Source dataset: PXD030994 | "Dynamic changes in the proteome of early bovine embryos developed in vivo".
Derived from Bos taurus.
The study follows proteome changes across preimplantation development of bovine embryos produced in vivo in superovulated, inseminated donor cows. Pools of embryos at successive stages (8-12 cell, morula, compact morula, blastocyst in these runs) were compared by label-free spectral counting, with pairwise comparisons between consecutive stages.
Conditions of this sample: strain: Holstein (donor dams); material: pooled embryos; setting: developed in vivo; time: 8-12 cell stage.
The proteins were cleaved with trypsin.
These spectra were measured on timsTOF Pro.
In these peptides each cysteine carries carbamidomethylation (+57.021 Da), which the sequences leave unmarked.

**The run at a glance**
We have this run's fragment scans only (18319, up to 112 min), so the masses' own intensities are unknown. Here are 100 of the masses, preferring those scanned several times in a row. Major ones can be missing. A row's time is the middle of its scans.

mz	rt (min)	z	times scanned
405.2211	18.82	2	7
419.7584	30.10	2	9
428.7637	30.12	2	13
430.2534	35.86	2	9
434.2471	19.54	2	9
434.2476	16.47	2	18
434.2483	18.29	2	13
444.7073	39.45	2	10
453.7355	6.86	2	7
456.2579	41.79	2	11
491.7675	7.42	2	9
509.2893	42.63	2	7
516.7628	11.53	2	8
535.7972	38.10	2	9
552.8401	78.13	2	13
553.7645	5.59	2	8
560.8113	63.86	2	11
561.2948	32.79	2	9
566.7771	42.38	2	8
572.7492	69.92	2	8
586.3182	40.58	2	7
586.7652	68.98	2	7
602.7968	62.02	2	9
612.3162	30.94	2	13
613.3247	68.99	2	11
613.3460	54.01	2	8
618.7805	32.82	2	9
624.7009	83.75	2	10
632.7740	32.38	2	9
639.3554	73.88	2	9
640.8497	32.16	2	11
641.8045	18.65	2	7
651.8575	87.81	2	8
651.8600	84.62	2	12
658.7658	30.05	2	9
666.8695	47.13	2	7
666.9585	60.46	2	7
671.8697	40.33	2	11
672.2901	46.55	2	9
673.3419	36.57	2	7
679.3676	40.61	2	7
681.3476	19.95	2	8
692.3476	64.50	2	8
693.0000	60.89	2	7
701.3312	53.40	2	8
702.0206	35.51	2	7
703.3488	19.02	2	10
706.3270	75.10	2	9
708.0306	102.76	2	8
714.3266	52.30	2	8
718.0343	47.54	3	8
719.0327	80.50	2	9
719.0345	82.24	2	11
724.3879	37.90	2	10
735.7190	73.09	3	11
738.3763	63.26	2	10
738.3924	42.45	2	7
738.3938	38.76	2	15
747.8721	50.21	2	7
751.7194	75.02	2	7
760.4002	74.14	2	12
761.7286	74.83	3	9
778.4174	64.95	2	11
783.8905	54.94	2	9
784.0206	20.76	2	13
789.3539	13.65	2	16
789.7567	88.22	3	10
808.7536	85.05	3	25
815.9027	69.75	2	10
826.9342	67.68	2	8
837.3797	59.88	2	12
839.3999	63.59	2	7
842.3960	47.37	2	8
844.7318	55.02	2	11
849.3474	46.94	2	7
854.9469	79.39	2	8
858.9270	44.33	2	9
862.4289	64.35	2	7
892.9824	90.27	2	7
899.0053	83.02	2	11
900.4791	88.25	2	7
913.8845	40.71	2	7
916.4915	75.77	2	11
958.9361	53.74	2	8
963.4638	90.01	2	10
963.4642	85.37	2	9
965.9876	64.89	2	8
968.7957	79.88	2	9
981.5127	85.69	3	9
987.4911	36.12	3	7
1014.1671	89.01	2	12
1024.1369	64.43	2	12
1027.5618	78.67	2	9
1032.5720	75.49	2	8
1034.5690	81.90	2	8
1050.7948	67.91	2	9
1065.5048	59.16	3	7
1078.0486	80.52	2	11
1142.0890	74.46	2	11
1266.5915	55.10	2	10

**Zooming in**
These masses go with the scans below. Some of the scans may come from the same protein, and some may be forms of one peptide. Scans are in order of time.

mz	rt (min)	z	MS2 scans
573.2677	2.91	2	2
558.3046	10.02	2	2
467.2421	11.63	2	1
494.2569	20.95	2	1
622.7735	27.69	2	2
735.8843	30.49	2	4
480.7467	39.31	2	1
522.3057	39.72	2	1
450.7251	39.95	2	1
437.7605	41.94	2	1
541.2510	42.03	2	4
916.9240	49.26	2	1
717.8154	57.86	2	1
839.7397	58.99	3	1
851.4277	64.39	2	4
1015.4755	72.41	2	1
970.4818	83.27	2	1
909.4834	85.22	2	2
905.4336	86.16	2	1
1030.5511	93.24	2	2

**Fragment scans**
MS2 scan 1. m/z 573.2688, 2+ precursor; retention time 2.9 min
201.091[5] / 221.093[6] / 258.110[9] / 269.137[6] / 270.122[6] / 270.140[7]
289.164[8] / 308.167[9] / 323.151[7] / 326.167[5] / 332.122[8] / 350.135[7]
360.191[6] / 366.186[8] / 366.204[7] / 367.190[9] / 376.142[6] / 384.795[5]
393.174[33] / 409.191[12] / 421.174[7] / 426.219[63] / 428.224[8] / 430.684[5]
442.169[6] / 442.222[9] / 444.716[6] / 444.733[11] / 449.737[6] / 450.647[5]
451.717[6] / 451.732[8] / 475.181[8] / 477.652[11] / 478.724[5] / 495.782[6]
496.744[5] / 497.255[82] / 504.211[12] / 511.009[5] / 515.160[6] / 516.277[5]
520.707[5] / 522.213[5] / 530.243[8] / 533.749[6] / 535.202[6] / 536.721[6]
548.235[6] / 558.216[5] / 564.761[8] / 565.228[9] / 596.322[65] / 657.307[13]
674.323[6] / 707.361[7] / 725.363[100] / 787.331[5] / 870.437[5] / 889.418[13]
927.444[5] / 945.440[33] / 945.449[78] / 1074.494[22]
Matches:
1. AEGYEVAHGGR (secure, 99%)
Peak annotations: 221.093 [internal GY], 258.110 [b(3)], 289.164 [y(3)], 332.122 [internal EGY-H2O], 350.135 [internal EGY], 393.174 [a(4)], 409.191 [y(4)-NH3], 421.174 [b(4)], 426.219 [y(4)], 444.716 [y(8)++], 497.255 [y(5)], 564.761 [prec-NH3++], 596.322 [y(6)], 707.361 [y(7)-H2O], 725.363 [y(7)], 927.444 [y(9)-H2O], 945.449 [y(9)], 1074.494 [y(10)]

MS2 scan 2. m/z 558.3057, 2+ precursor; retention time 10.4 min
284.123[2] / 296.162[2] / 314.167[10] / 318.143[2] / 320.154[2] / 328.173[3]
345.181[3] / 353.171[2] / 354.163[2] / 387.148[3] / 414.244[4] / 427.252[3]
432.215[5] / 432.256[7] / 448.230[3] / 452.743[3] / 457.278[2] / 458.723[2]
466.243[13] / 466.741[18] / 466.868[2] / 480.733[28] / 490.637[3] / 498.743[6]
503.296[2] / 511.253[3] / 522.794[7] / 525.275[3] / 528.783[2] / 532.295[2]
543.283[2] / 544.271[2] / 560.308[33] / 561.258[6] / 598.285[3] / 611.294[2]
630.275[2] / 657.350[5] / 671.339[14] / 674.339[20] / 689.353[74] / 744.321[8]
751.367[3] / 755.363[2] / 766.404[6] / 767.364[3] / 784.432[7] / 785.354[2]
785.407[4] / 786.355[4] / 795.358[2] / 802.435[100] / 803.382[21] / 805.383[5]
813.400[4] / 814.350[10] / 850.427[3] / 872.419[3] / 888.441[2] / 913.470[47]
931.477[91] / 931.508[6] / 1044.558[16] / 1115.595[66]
Matches:
1. ALELEQERK (secure, 99%)
Peak annotations: 296.162 [b(3)-H2O], 314.167 [b(3)], 345.181 [y(5)++], 387.148 [internal EQE], 414.244 [y(3)-H2O], 427.252 [b(4)], 432.256 [y(3)], 466.243 [y(7)++], 543.283 [y(4)-NH3], 560.308 [y(4)], 671.339 [y(5)-H2O], 689.353 [y(5)], 784.432 [y(6)-H2O], 785.407 [y(6)-NH3], 802.435 [y(6)], 813.400 [b(7)], 913.470 [y(7)-H2O], 931.477 [y(7)], 1044.558 [y(8)], 1115.595 [prec]

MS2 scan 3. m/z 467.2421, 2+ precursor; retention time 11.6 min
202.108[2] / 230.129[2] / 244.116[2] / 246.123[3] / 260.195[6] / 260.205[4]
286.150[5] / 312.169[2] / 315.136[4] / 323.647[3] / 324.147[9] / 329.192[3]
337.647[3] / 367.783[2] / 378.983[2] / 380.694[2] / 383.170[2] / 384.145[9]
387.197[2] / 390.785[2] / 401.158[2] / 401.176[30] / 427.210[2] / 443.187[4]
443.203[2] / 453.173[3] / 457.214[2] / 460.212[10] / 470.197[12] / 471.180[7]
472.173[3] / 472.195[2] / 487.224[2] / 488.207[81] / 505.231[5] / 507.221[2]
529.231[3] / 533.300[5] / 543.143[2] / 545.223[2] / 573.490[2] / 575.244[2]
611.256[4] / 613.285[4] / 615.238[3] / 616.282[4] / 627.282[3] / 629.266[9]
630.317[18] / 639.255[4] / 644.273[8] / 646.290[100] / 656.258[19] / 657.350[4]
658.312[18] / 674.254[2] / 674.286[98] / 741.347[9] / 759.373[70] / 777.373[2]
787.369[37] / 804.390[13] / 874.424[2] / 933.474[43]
Matches:
1. REDSWLK (secure, 98%)
Peak annotations: 260.195 [y(2)], 286.150 [b(2)], 337.647 [b(5)++], 384.145 [b(3)-NH3], 401.176 [b(3)], 460.212 [a(4)], 470.197 [b(4)-H2O], 471.180 [b(4)-NH3], 488.207 [b(4)], 533.300 [y(4)], 630.317 [y(5)-H2O], 646.290 [a(5)], 674.286 [b(5)], 759.373 [a(6)], 777.373 [y(6)], 787.369 [b(6)], 933.474 [prec]

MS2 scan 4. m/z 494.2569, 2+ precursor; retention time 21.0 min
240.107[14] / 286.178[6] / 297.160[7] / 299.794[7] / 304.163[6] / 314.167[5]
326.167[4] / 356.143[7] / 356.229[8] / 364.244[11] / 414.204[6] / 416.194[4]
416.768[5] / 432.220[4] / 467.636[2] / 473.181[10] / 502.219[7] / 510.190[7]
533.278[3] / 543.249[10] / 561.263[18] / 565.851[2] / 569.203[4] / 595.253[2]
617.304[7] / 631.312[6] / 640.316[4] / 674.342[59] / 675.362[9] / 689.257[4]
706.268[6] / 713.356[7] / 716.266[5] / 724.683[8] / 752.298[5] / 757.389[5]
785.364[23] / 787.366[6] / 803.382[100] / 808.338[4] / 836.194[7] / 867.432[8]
Compared with scan 2, this peptide measures about 128.10 Da lighter. Recurring here: scan 2's b(3). Shifted by that mass: scan 2's y(3) to 304.163 (y(2) here), y(4) to 432.220 (y(3) here), y(5) to 561.263 (y(4) here), y(6) to 674.342 (y(5) here), y(7) to 803.382 (y(6) here).
Matches:
1. ALELEQER (secure, 99%)
Peak annotations: 286.178 [a(3)], 304.163 [y(2)], 314.167 [b(3)], 414.204 [y(3)-H2O], 432.220 [y(3)], 543.249 [y(4)-H2O], 561.263 [y(4)], 674.342 [y(5)], 785.364 [y(6)-H2O], 803.382 [y(6)]

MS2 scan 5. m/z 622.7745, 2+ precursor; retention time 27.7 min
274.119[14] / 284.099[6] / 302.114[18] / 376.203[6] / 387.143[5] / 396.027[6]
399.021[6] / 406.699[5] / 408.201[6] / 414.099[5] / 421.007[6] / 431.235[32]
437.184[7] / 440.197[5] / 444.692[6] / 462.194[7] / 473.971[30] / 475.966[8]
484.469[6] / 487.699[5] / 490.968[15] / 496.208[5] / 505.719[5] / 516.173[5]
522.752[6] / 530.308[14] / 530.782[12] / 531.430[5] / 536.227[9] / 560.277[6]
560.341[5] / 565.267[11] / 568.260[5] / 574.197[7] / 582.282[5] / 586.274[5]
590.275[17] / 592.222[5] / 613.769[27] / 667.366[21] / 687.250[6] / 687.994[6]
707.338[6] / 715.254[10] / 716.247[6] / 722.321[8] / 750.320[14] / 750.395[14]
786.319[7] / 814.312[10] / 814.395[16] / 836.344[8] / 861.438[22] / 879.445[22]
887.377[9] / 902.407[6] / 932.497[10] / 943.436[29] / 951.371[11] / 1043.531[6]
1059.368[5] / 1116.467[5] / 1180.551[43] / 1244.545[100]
Matches:
1. DWEM(ox)HVHFK (secure, 99%)
Peak annotations: 274.119 [a(2)], 284.099 [b(2)-H2O], 302.114 [b(2)], 431.235 [y(3)], 530.308 [y(4)], 565.267 [y(8)++], 613.769 [prec-H2O++], 667.366 [y(5)], 687.250 [a(5)], 715.254 [b(5)], 750.320 [b(6)-CH4SO], 786.319 [a(6)], 814.312 [b(6)], 814.395 [y(6)], 879.445 [y(7)-CH4SO], 887.377 [b(7)-CH4SO], 943.436 [y(7)], 951.371 [b(7)], 1244.545 [prec]

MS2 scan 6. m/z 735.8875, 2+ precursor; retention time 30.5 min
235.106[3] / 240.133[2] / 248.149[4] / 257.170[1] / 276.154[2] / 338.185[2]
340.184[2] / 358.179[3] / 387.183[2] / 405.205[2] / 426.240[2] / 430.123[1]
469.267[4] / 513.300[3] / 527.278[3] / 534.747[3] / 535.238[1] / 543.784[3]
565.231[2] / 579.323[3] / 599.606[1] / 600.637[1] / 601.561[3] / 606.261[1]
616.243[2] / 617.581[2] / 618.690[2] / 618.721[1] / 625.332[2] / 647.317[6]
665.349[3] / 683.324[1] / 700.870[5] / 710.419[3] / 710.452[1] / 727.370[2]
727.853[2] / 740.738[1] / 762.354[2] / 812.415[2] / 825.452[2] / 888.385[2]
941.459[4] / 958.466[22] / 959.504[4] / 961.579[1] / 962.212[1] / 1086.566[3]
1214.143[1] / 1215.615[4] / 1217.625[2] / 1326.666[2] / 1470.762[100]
Matches:
1. AALEKPVDLEEEK (secure, 99%)
Peak annotations: 276.154 [y(2)], 387.183 [y(3)-H2O], 405.205 [y(3)], 469.267 [b(9)++], 513.300 [b(5)], 543.784 [y(9)++], 647.317 [y(5)], 683.324 [internal PVDLEE], 727.370 [prec-NH3++], 762.354 [y(6)], 941.459 [y(8)-NH3], 958.466 [y(8)], 1086.566 [y(9)], 1215.615 [y(10)], 1470.762 [prec]

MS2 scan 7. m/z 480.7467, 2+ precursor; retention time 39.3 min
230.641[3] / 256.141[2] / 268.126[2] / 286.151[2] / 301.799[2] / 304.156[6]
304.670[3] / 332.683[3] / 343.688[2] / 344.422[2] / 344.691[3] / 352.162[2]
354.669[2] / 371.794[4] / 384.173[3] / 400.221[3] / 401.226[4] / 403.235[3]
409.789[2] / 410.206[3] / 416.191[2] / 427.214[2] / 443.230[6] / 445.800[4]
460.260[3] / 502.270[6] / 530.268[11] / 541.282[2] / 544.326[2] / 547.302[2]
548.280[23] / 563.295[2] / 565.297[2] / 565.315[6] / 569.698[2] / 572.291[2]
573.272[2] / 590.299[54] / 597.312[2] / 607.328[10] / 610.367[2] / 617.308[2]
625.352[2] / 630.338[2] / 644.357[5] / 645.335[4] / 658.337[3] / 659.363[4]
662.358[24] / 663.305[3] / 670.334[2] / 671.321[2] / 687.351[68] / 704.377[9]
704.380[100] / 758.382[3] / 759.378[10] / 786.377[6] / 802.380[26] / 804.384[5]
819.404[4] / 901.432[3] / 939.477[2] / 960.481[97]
Matches:
1. (ac)-VDPFRER (secure, 99%)
Peak annotations: 286.151 [y(2)-H2O], 304.156 [y(2)], 343.688 [y(5)-H2O++], 401.226 [internal PFR], 410.206 [y(6)++], 443.230 [y(3)-NH3], 460.260 [y(3)], 530.268 [internal PFRE], 590.299 [y(4)-NH3], 607.328 [y(4)], 687.351 [y(5)-NH3], 704.380 [y(5)], 758.382 [a(6)], 786.377 [b(6)], 802.380 [y(6)-NH3], 819.404 [y(6)], 960.481 [prec]

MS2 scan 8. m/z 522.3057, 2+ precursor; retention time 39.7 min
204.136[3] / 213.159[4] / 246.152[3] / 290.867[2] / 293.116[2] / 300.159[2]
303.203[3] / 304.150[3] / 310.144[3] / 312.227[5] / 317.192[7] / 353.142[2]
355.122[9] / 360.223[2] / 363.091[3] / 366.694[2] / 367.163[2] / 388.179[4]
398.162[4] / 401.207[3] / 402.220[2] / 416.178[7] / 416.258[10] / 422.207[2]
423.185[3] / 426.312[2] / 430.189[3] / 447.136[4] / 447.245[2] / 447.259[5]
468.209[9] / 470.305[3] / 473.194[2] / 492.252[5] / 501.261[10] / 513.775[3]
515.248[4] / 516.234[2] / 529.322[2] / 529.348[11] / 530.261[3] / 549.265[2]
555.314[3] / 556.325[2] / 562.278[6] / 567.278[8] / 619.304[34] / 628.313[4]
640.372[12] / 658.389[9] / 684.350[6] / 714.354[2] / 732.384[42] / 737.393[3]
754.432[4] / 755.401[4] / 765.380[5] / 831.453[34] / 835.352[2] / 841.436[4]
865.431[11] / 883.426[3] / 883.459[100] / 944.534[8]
Matches:
1. VLVLGDSGVGK (secure, 99%)
Peak annotations: 204.136 [y(2)], 213.159 [b(2)], 303.203 [y(3)], 312.227 [b(3)], 360.223 [y(4)], 366.694 [y(8)++], 447.259 [y(5)], 562.278 [y(6)], 619.304 [y(7)], 732.384 [y(8)], 831.453 [y(9)], 944.534 [y(10)]

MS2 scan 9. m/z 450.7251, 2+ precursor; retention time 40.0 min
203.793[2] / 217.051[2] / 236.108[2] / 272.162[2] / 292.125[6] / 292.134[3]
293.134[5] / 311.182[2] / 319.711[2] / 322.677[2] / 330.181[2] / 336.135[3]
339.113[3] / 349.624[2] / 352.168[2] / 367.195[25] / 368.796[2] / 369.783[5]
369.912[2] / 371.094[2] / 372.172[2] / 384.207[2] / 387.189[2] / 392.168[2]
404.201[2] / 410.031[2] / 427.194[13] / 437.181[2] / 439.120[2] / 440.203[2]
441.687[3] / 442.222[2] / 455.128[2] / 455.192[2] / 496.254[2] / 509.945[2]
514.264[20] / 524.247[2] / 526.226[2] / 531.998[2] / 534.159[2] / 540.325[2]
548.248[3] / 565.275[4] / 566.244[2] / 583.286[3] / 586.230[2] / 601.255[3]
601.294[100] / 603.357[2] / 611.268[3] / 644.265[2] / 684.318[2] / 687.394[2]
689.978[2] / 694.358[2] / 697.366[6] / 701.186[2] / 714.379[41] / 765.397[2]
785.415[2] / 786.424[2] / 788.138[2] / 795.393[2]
Matches:
1. EGISGFYK (favoured, 80%)
Peak annotations: 272.162 [a(3)], 387.189 [b(4)], 442.222 [prec-NH3++], 455.192 [internal SGFY], 496.254 [y(4)-H2O], 514.264 [y(4)], 583.286 [y(5)-H2O], 601.294 [y(5)], 697.366 [y(6)-NH3], 714.379 [y(6)]

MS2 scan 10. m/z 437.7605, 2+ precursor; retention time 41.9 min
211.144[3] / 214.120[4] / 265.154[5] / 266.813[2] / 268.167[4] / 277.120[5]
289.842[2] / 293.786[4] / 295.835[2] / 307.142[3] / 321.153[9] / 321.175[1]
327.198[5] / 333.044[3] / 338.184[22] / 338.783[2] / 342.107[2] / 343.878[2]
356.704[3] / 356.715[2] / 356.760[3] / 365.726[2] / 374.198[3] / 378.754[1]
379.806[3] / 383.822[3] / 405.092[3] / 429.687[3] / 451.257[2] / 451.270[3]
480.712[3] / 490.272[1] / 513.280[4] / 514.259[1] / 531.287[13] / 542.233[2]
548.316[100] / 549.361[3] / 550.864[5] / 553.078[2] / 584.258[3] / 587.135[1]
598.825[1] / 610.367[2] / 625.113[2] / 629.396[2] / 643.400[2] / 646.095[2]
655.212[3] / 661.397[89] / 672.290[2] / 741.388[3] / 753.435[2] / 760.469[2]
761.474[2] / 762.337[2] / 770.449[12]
Matches:
1. NVLPLYR (secure, 99%)
Peak annotations: 211.144 [internal LP], 214.120 [b(2)], 321.153 [y(2)-NH3], 327.198 [b(3)], 338.184 [y(2)], 451.270 [y(3)], 531.287 [y(4)-NH3], 548.316 [y(4)], 661.397 [y(5)], 760.469 [y(6)]

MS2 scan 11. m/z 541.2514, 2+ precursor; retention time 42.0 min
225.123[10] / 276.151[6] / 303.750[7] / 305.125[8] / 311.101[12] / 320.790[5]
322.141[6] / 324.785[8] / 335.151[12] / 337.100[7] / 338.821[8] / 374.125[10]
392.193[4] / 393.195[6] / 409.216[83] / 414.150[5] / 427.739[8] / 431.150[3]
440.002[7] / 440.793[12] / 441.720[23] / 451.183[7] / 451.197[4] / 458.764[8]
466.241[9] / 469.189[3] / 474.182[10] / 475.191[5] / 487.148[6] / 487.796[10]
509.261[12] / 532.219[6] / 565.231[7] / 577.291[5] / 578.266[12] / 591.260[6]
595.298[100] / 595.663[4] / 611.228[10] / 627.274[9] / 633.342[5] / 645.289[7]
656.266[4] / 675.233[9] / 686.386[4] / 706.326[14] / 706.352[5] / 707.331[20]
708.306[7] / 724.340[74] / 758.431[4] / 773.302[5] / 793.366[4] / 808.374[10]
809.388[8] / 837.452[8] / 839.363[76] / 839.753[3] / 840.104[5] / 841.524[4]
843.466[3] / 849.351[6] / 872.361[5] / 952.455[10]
Matches:
1. ELDEWYAR (secure, 99%)
Peak annotations: 225.123 [b(2)-H2O], 392.193 [y(3)-NH3], 409.216 [y(3)], 469.189 [b(4)-H2O], 577.291 [y(4)-H2O], 578.266 [y(4)-NH3], 595.298 [y(4)], 706.326 [y(5)-H2O], 724.340 [y(5)], 839.363 [y(6)], 952.455 [y(7)]

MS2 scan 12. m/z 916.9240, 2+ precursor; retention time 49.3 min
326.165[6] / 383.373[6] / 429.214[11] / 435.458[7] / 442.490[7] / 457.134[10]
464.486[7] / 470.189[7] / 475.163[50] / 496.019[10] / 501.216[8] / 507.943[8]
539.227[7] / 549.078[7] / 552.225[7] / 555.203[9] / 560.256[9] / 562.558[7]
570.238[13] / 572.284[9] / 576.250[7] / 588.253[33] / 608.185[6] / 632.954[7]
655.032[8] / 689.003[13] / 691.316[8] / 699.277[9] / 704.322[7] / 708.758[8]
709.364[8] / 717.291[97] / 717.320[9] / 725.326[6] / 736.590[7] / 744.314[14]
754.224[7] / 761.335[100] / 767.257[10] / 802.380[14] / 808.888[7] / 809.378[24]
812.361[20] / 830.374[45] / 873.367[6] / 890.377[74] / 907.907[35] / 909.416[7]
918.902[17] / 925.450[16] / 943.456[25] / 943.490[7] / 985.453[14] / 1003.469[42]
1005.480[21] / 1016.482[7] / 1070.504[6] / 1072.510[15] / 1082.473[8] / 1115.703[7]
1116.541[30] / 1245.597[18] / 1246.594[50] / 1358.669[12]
Matches:
1. SEEEIEIIEGQEEGNK (secure, 99%)
Peak annotations: 429.214 [y(4)-H2O], 475.163 [b(4)], 501.216 [internal EEEI], 560.256 [a(5)], 570.238 [b(5)-H2O], 588.253 [b(5)], 699.277 [b(6)-H2O], 704.322 [y(6)], 717.291 [b(6)], 744.314 [y(7)-NH3], 761.335 [y(7)], 802.380 [a(7)], 808.888 [y(14)++], 812.361 [b(7)-H2O], 830.374 [b(7)], 873.367 [y(8)-NH3], 890.377 [y(8)], 907.907 [prec-H2O++], 925.450 [b(8)-H2O], 943.456 [b(8)], 985.453 [y(9)-H2O], 1003.469 [y(9)], 1072.510 [b(9)], 1116.541 [y(10)], 1245.597 [y(11)], 1358.669 [y(12)]

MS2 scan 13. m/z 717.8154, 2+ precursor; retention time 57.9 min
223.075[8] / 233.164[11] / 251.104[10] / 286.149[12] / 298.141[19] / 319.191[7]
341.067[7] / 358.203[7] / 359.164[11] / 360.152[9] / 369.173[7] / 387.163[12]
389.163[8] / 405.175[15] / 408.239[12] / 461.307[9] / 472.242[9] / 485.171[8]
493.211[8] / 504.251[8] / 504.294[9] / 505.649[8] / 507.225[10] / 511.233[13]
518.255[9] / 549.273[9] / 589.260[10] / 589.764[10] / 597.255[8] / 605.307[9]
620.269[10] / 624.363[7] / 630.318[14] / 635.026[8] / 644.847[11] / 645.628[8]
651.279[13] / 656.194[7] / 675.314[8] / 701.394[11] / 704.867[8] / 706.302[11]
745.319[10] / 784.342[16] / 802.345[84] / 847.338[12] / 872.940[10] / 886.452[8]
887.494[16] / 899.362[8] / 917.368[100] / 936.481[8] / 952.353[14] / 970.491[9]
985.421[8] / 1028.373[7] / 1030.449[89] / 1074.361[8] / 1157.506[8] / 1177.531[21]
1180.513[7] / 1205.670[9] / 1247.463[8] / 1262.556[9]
Matches:
1. EQFLDGDGWTE(-h2o)R (uncertain, 45%)
2. EQFLDGD(-h2o)GWTER (outside chance, 25%)
3. EQFLDGDGWT(-h2o)ER (outside chance, 20%)
Peak annotations, assuming the first: 286.149 [y(2)], 387.163 [b(3)-H2O], 405.175 [b(3)], 518.255 [b(4)], 589.260 [y(10)++], 589.764 [y(10)++ 13C], 745.319 [y(6)], 784.342 [y(7)-H2O], 802.345 [y(7)], 899.362 [y(8)-H2O], 917.368 [y(8)], 1030.449 [y(9)], 1177.531 [y(10)]

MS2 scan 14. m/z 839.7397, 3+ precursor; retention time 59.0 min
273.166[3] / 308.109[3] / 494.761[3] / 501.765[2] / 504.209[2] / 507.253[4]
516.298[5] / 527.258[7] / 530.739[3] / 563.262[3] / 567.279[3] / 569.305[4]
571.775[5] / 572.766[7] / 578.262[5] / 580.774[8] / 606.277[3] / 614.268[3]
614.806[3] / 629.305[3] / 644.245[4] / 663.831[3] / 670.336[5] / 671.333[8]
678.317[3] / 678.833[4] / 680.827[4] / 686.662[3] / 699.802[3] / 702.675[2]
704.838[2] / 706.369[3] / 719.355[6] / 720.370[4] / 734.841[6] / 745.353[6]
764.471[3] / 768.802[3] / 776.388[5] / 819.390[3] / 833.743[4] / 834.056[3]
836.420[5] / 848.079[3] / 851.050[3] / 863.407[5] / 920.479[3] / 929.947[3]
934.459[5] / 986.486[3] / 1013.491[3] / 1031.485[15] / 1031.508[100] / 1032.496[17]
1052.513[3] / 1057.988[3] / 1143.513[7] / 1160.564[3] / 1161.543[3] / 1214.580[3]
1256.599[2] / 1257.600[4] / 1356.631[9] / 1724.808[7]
Matches:
1. LASGEHVAAFCLTEPASGSDAASIR (probable, 90%)
Peak annotations: 504.209 [internal CLTE], 507.253 [y(11)-H2O++], 563.262 [b(11)-H2O++], 571.775 [y(12)-H2O++], 580.774 [y(12)++], 670.336 [b(13)-H2O++], 678.833 [y(14)-H2O++], 719.355 [y(7)], 734.841 [b(14)-H2O++], 776.388 [y(8)], 833.743 [prec-H2O+++], 834.056 [prec-NH3+++], 836.420 [b(9)], 863.407 [y(9)], 934.459 [y(10)], 1013.491 [y(11)-H2O], 1031.508 [y(11)], 1143.513 [b(11)], 1160.564 [y(12)], 1256.599 [b(12)], 1257.600 [b(12) 13C]

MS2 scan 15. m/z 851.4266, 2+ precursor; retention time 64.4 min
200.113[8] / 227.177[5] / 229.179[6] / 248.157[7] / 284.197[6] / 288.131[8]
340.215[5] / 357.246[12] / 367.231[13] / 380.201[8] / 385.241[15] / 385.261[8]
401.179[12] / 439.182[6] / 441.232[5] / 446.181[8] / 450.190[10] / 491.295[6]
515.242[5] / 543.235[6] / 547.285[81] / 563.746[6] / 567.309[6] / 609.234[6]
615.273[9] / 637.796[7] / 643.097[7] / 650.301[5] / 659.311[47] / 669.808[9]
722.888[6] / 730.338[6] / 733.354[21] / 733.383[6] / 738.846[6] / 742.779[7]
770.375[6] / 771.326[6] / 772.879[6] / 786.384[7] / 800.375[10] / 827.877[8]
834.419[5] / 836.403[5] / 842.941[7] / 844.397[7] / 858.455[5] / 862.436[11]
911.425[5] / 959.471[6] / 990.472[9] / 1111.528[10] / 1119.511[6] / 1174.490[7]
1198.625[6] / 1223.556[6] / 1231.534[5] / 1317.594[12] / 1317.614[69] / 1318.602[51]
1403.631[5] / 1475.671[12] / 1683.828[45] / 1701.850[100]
Matches:
1. LLGTPTEEQWPAMTK (secure, 99%)
Peak annotations: 227.177 [b(2)], 248.157 [y(2)], 284.197 [b(3)], 367.231 [b(4)-H2O], 385.241 [b(4)], 547.285 [y(5)], 650.301 [y(11)-H2O++], 659.311 [y(11)++], 733.383 [y(6)], 771.326 [internal PTEEQW], 786.384 [y(14)-NH3++], 844.397 [y(7)-NH3], 990.472 [y(8)], 1119.511 [y(9)], 1317.614 [y(11)], 1475.671 [y(13)], 1701.850 [prec]

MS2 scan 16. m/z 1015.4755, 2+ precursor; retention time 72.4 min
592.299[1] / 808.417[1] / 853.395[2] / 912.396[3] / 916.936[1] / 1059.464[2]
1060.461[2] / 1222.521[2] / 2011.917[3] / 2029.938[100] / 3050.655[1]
Matches:
1. TPQPVGEVYFTETFDSGR (uncertain, 60%)
Peak annotations: 808.417 [b(8)], 912.396 [y(8)], 1059.464 [y(9)], 1060.461 [y(9) 13C], 1222.521 [y(10)], 2029.938 [prec]

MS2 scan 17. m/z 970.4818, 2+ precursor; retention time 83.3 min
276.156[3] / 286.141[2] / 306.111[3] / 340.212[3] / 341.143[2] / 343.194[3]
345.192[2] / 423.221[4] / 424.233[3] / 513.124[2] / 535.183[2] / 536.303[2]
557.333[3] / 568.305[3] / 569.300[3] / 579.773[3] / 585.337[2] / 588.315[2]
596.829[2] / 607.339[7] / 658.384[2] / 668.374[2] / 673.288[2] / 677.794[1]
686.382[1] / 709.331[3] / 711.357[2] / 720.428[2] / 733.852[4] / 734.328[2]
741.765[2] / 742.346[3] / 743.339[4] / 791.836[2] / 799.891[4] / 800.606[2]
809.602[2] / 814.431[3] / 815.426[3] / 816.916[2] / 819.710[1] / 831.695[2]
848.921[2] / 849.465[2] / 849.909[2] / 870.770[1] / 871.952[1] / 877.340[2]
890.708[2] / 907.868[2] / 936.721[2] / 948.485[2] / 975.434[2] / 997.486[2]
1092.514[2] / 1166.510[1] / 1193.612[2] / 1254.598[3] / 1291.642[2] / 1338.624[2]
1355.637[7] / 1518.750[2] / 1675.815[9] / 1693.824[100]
Matches:
1. FVPIQTEEM(ox)ELAIFEK (secure, 99%)
Peak annotations: 276.156 [y(2)], 343.194 [internal IQT], 423.221 [y(3)], 536.303 [y(4)], 568.305 [b(5)-NH3], 585.337 [b(5)], 607.339 [y(5)], 658.384 [a(6)], 668.374 [b(6)-H2O], 686.382 [b(6)], 720.428 [y(6)], 742.346 [y(12)++], 815.426 [b(7)], 849.465 [y(7)], 1254.598 [y(10)], 1355.637 [y(11)], 1675.815 [y(14)-H2O], 1693.824 [y(14)]

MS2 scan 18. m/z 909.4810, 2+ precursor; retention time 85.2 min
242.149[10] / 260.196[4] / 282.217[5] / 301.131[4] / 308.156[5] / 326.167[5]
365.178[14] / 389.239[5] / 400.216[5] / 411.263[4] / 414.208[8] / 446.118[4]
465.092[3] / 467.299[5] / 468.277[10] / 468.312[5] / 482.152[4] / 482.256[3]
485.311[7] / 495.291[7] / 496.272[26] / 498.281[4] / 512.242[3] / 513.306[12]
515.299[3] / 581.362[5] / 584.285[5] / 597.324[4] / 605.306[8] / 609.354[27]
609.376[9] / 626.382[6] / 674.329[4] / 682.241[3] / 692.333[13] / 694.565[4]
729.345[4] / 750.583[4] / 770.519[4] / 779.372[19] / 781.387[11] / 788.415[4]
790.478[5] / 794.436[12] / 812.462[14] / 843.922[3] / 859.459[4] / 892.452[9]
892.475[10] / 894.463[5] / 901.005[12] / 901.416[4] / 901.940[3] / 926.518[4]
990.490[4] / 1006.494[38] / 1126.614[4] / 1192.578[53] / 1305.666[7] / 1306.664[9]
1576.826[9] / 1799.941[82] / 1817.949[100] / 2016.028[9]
Matches:
1. QLTGLLWNLSSTDELK (secure, 99%)
Peak annotations: 242.149 [b(2)], 260.196 [y(2)], 326.167 [b(3)-NH3], 389.239 [y(3)], 400.216 [b(4)], 414.208 [internal LWN], 495.291 [b(5)-H2O], 496.272 [b(5)-NH3], 513.306 [b(5)], 605.306 [y(5)], 609.354 [b(6)-NH3], 626.382 [b(6)], 674.329 [y(6)-H2O], 692.333 [y(6)], 779.372 [y(7)], 794.436 [b(7)-H2O], 812.462 [b(7)], 892.452 [y(8)], 926.518 [b(8)], 1006.494 [y(9)], 1126.614 [b(10)], 1192.578 [y(10)], 1305.666 [y(11)], 1306.664 [y(11) 13C], 1576.826 [y(14)], 1817.949 [prec]

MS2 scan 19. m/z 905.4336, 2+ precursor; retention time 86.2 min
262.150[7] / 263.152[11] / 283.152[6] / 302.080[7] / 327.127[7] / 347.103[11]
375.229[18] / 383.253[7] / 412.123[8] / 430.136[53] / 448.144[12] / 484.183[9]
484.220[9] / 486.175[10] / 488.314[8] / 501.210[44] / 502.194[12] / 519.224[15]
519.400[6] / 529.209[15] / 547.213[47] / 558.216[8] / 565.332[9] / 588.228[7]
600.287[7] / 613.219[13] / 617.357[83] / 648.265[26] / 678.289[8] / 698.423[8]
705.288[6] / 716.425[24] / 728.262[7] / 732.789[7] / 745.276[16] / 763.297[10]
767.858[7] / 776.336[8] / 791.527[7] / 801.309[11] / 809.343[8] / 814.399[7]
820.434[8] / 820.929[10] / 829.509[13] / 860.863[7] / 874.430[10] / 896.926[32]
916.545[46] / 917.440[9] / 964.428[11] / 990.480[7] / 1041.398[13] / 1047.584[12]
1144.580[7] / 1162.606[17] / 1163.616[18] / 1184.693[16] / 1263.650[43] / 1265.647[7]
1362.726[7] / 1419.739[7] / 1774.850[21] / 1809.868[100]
Matches:
1. EM(ox)NGVTDMSLVELLSR (secure, 99%)
Peak annotations: 262.150 [y(2)], 327.127 [b(3)-CH4SO], 375.229 [y(3)], 430.136 [b(4)-H2O], 448.144 [b(4)], 488.314 [y(4)], 519.224 [a(5)], 529.209 [b(5)-H2O], 547.213 [b(5)], 617.357 [y(5)], 648.265 [b(6)], 698.423 [y(6)-H2O], 716.425 [y(6)], 745.276 [b(7)-H2O], 763.297 [b(7)], 829.509 [y(7)], 896.926 [prec-NH3++], 916.545 [y(8)], 1047.584 [y(9)], 1144.580 [y(10)-H2O], 1162.606 [y(10)], 1163.616 [y(10) 13C], 1263.650 [y(11)], 1362.726 [y(12)], 1419.739 [y(13)], 1809.868 [prec]

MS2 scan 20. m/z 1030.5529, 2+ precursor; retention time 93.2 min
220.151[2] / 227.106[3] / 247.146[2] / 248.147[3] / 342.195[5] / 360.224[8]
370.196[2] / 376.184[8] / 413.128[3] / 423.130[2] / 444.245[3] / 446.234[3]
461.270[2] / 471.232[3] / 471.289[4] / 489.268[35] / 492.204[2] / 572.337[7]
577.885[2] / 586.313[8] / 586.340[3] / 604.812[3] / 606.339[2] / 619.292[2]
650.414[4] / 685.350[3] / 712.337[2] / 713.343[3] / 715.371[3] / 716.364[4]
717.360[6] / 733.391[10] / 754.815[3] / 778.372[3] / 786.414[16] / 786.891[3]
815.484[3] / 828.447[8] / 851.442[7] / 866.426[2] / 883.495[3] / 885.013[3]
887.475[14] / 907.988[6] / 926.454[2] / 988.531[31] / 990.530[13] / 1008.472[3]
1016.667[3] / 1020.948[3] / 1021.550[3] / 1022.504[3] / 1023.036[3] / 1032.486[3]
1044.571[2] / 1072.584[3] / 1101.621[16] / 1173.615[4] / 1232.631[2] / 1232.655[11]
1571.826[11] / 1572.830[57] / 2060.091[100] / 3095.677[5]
Matches:
1. FVLEPELMLTSDITGPVAK (secure, 99%)
Peak annotations: 247.146 [b(2)], 360.224 [b(3)], 444.245 [y(9)++], 471.289 [y(5)], 489.268 [b(4)], 572.337 [y(6)], 586.313 [b(5)], 715.371 [b(6)], 786.414 [y(15)++], 828.447 [b(7)], 887.475 [y(9)], 988.531 [y(10)], 1021.550 [prec-H2O++], 1044.571 [a(9)], 1072.584 [b(9)], 1101.621 [y(11)], 1173.615 [b(10)], 1232.655 [y(12)], 1571.826 [y(15)], 2060.091 [prec]

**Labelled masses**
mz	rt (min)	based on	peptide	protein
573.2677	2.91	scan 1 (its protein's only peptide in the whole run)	AEGYEVAHGGR	PPP5C (rests on one peptide)
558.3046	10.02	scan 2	ALELEQERK	MSN
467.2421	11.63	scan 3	REDSWLK	NIPSNAP2
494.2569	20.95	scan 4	ALELEQER	MSN
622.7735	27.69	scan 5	DWEM(ox)HVHFK	LMAN2
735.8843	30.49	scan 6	AALEKPVDLEEEK	CLGN
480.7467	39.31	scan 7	(ac)-VDPFRER	BCL2L10
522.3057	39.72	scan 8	VLVLGDSGVGK	RABL3
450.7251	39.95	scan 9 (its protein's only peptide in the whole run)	EGISGFYK (uncertain)	SLC25A32, if the peptide is right (rests on one peptide)
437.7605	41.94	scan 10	NVLPLYR	BCL2L10
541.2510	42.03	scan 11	ELDEWYAR	CLTA
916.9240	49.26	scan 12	SEEEIEIIEGQEEGNK	CLGN
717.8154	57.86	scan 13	EQFLDGDGWTE(-h2o)R (site uncertain)	CALR
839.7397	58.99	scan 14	LASGEHVAAFCLTEPASGSDAASIR	ACAD9
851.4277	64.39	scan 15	LLGTPTEEQWPAMTK	CDK5
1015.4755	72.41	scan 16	TPQPVGEVYFTETFDSGR (uncertain)	CLGN, if the peptide is right
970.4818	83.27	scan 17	FVPIQTEEM(ox)ELAIFEK	EPB41L5
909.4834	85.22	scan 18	QLTGLLWNLSSTDELK	PKP1
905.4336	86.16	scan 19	EM(ox)NGVTDMSLVELLSR	NLRP9
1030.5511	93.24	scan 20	FVLEPELMLTSDITGPVAK	UGGT2

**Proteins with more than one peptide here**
- Scans 2 and 4: 2 peptides of Moesin (MSN, Q2HJ49). These scans cover residues 372-380 of its 577 residues.
- Scans 6 and 12: 2 peptides of Calmegin (CLGN, Q3SYT6). These scans cover residues 524-536 and 556-571 of its 606 residues. Scan 16 may belong here too.
- Scans 7 and 10: 2 peptides of Bcl-2-like protein 10 (BCL2L10, E1B9B3). These scans cover residues 26-32 and 76-82 of its 232 residues.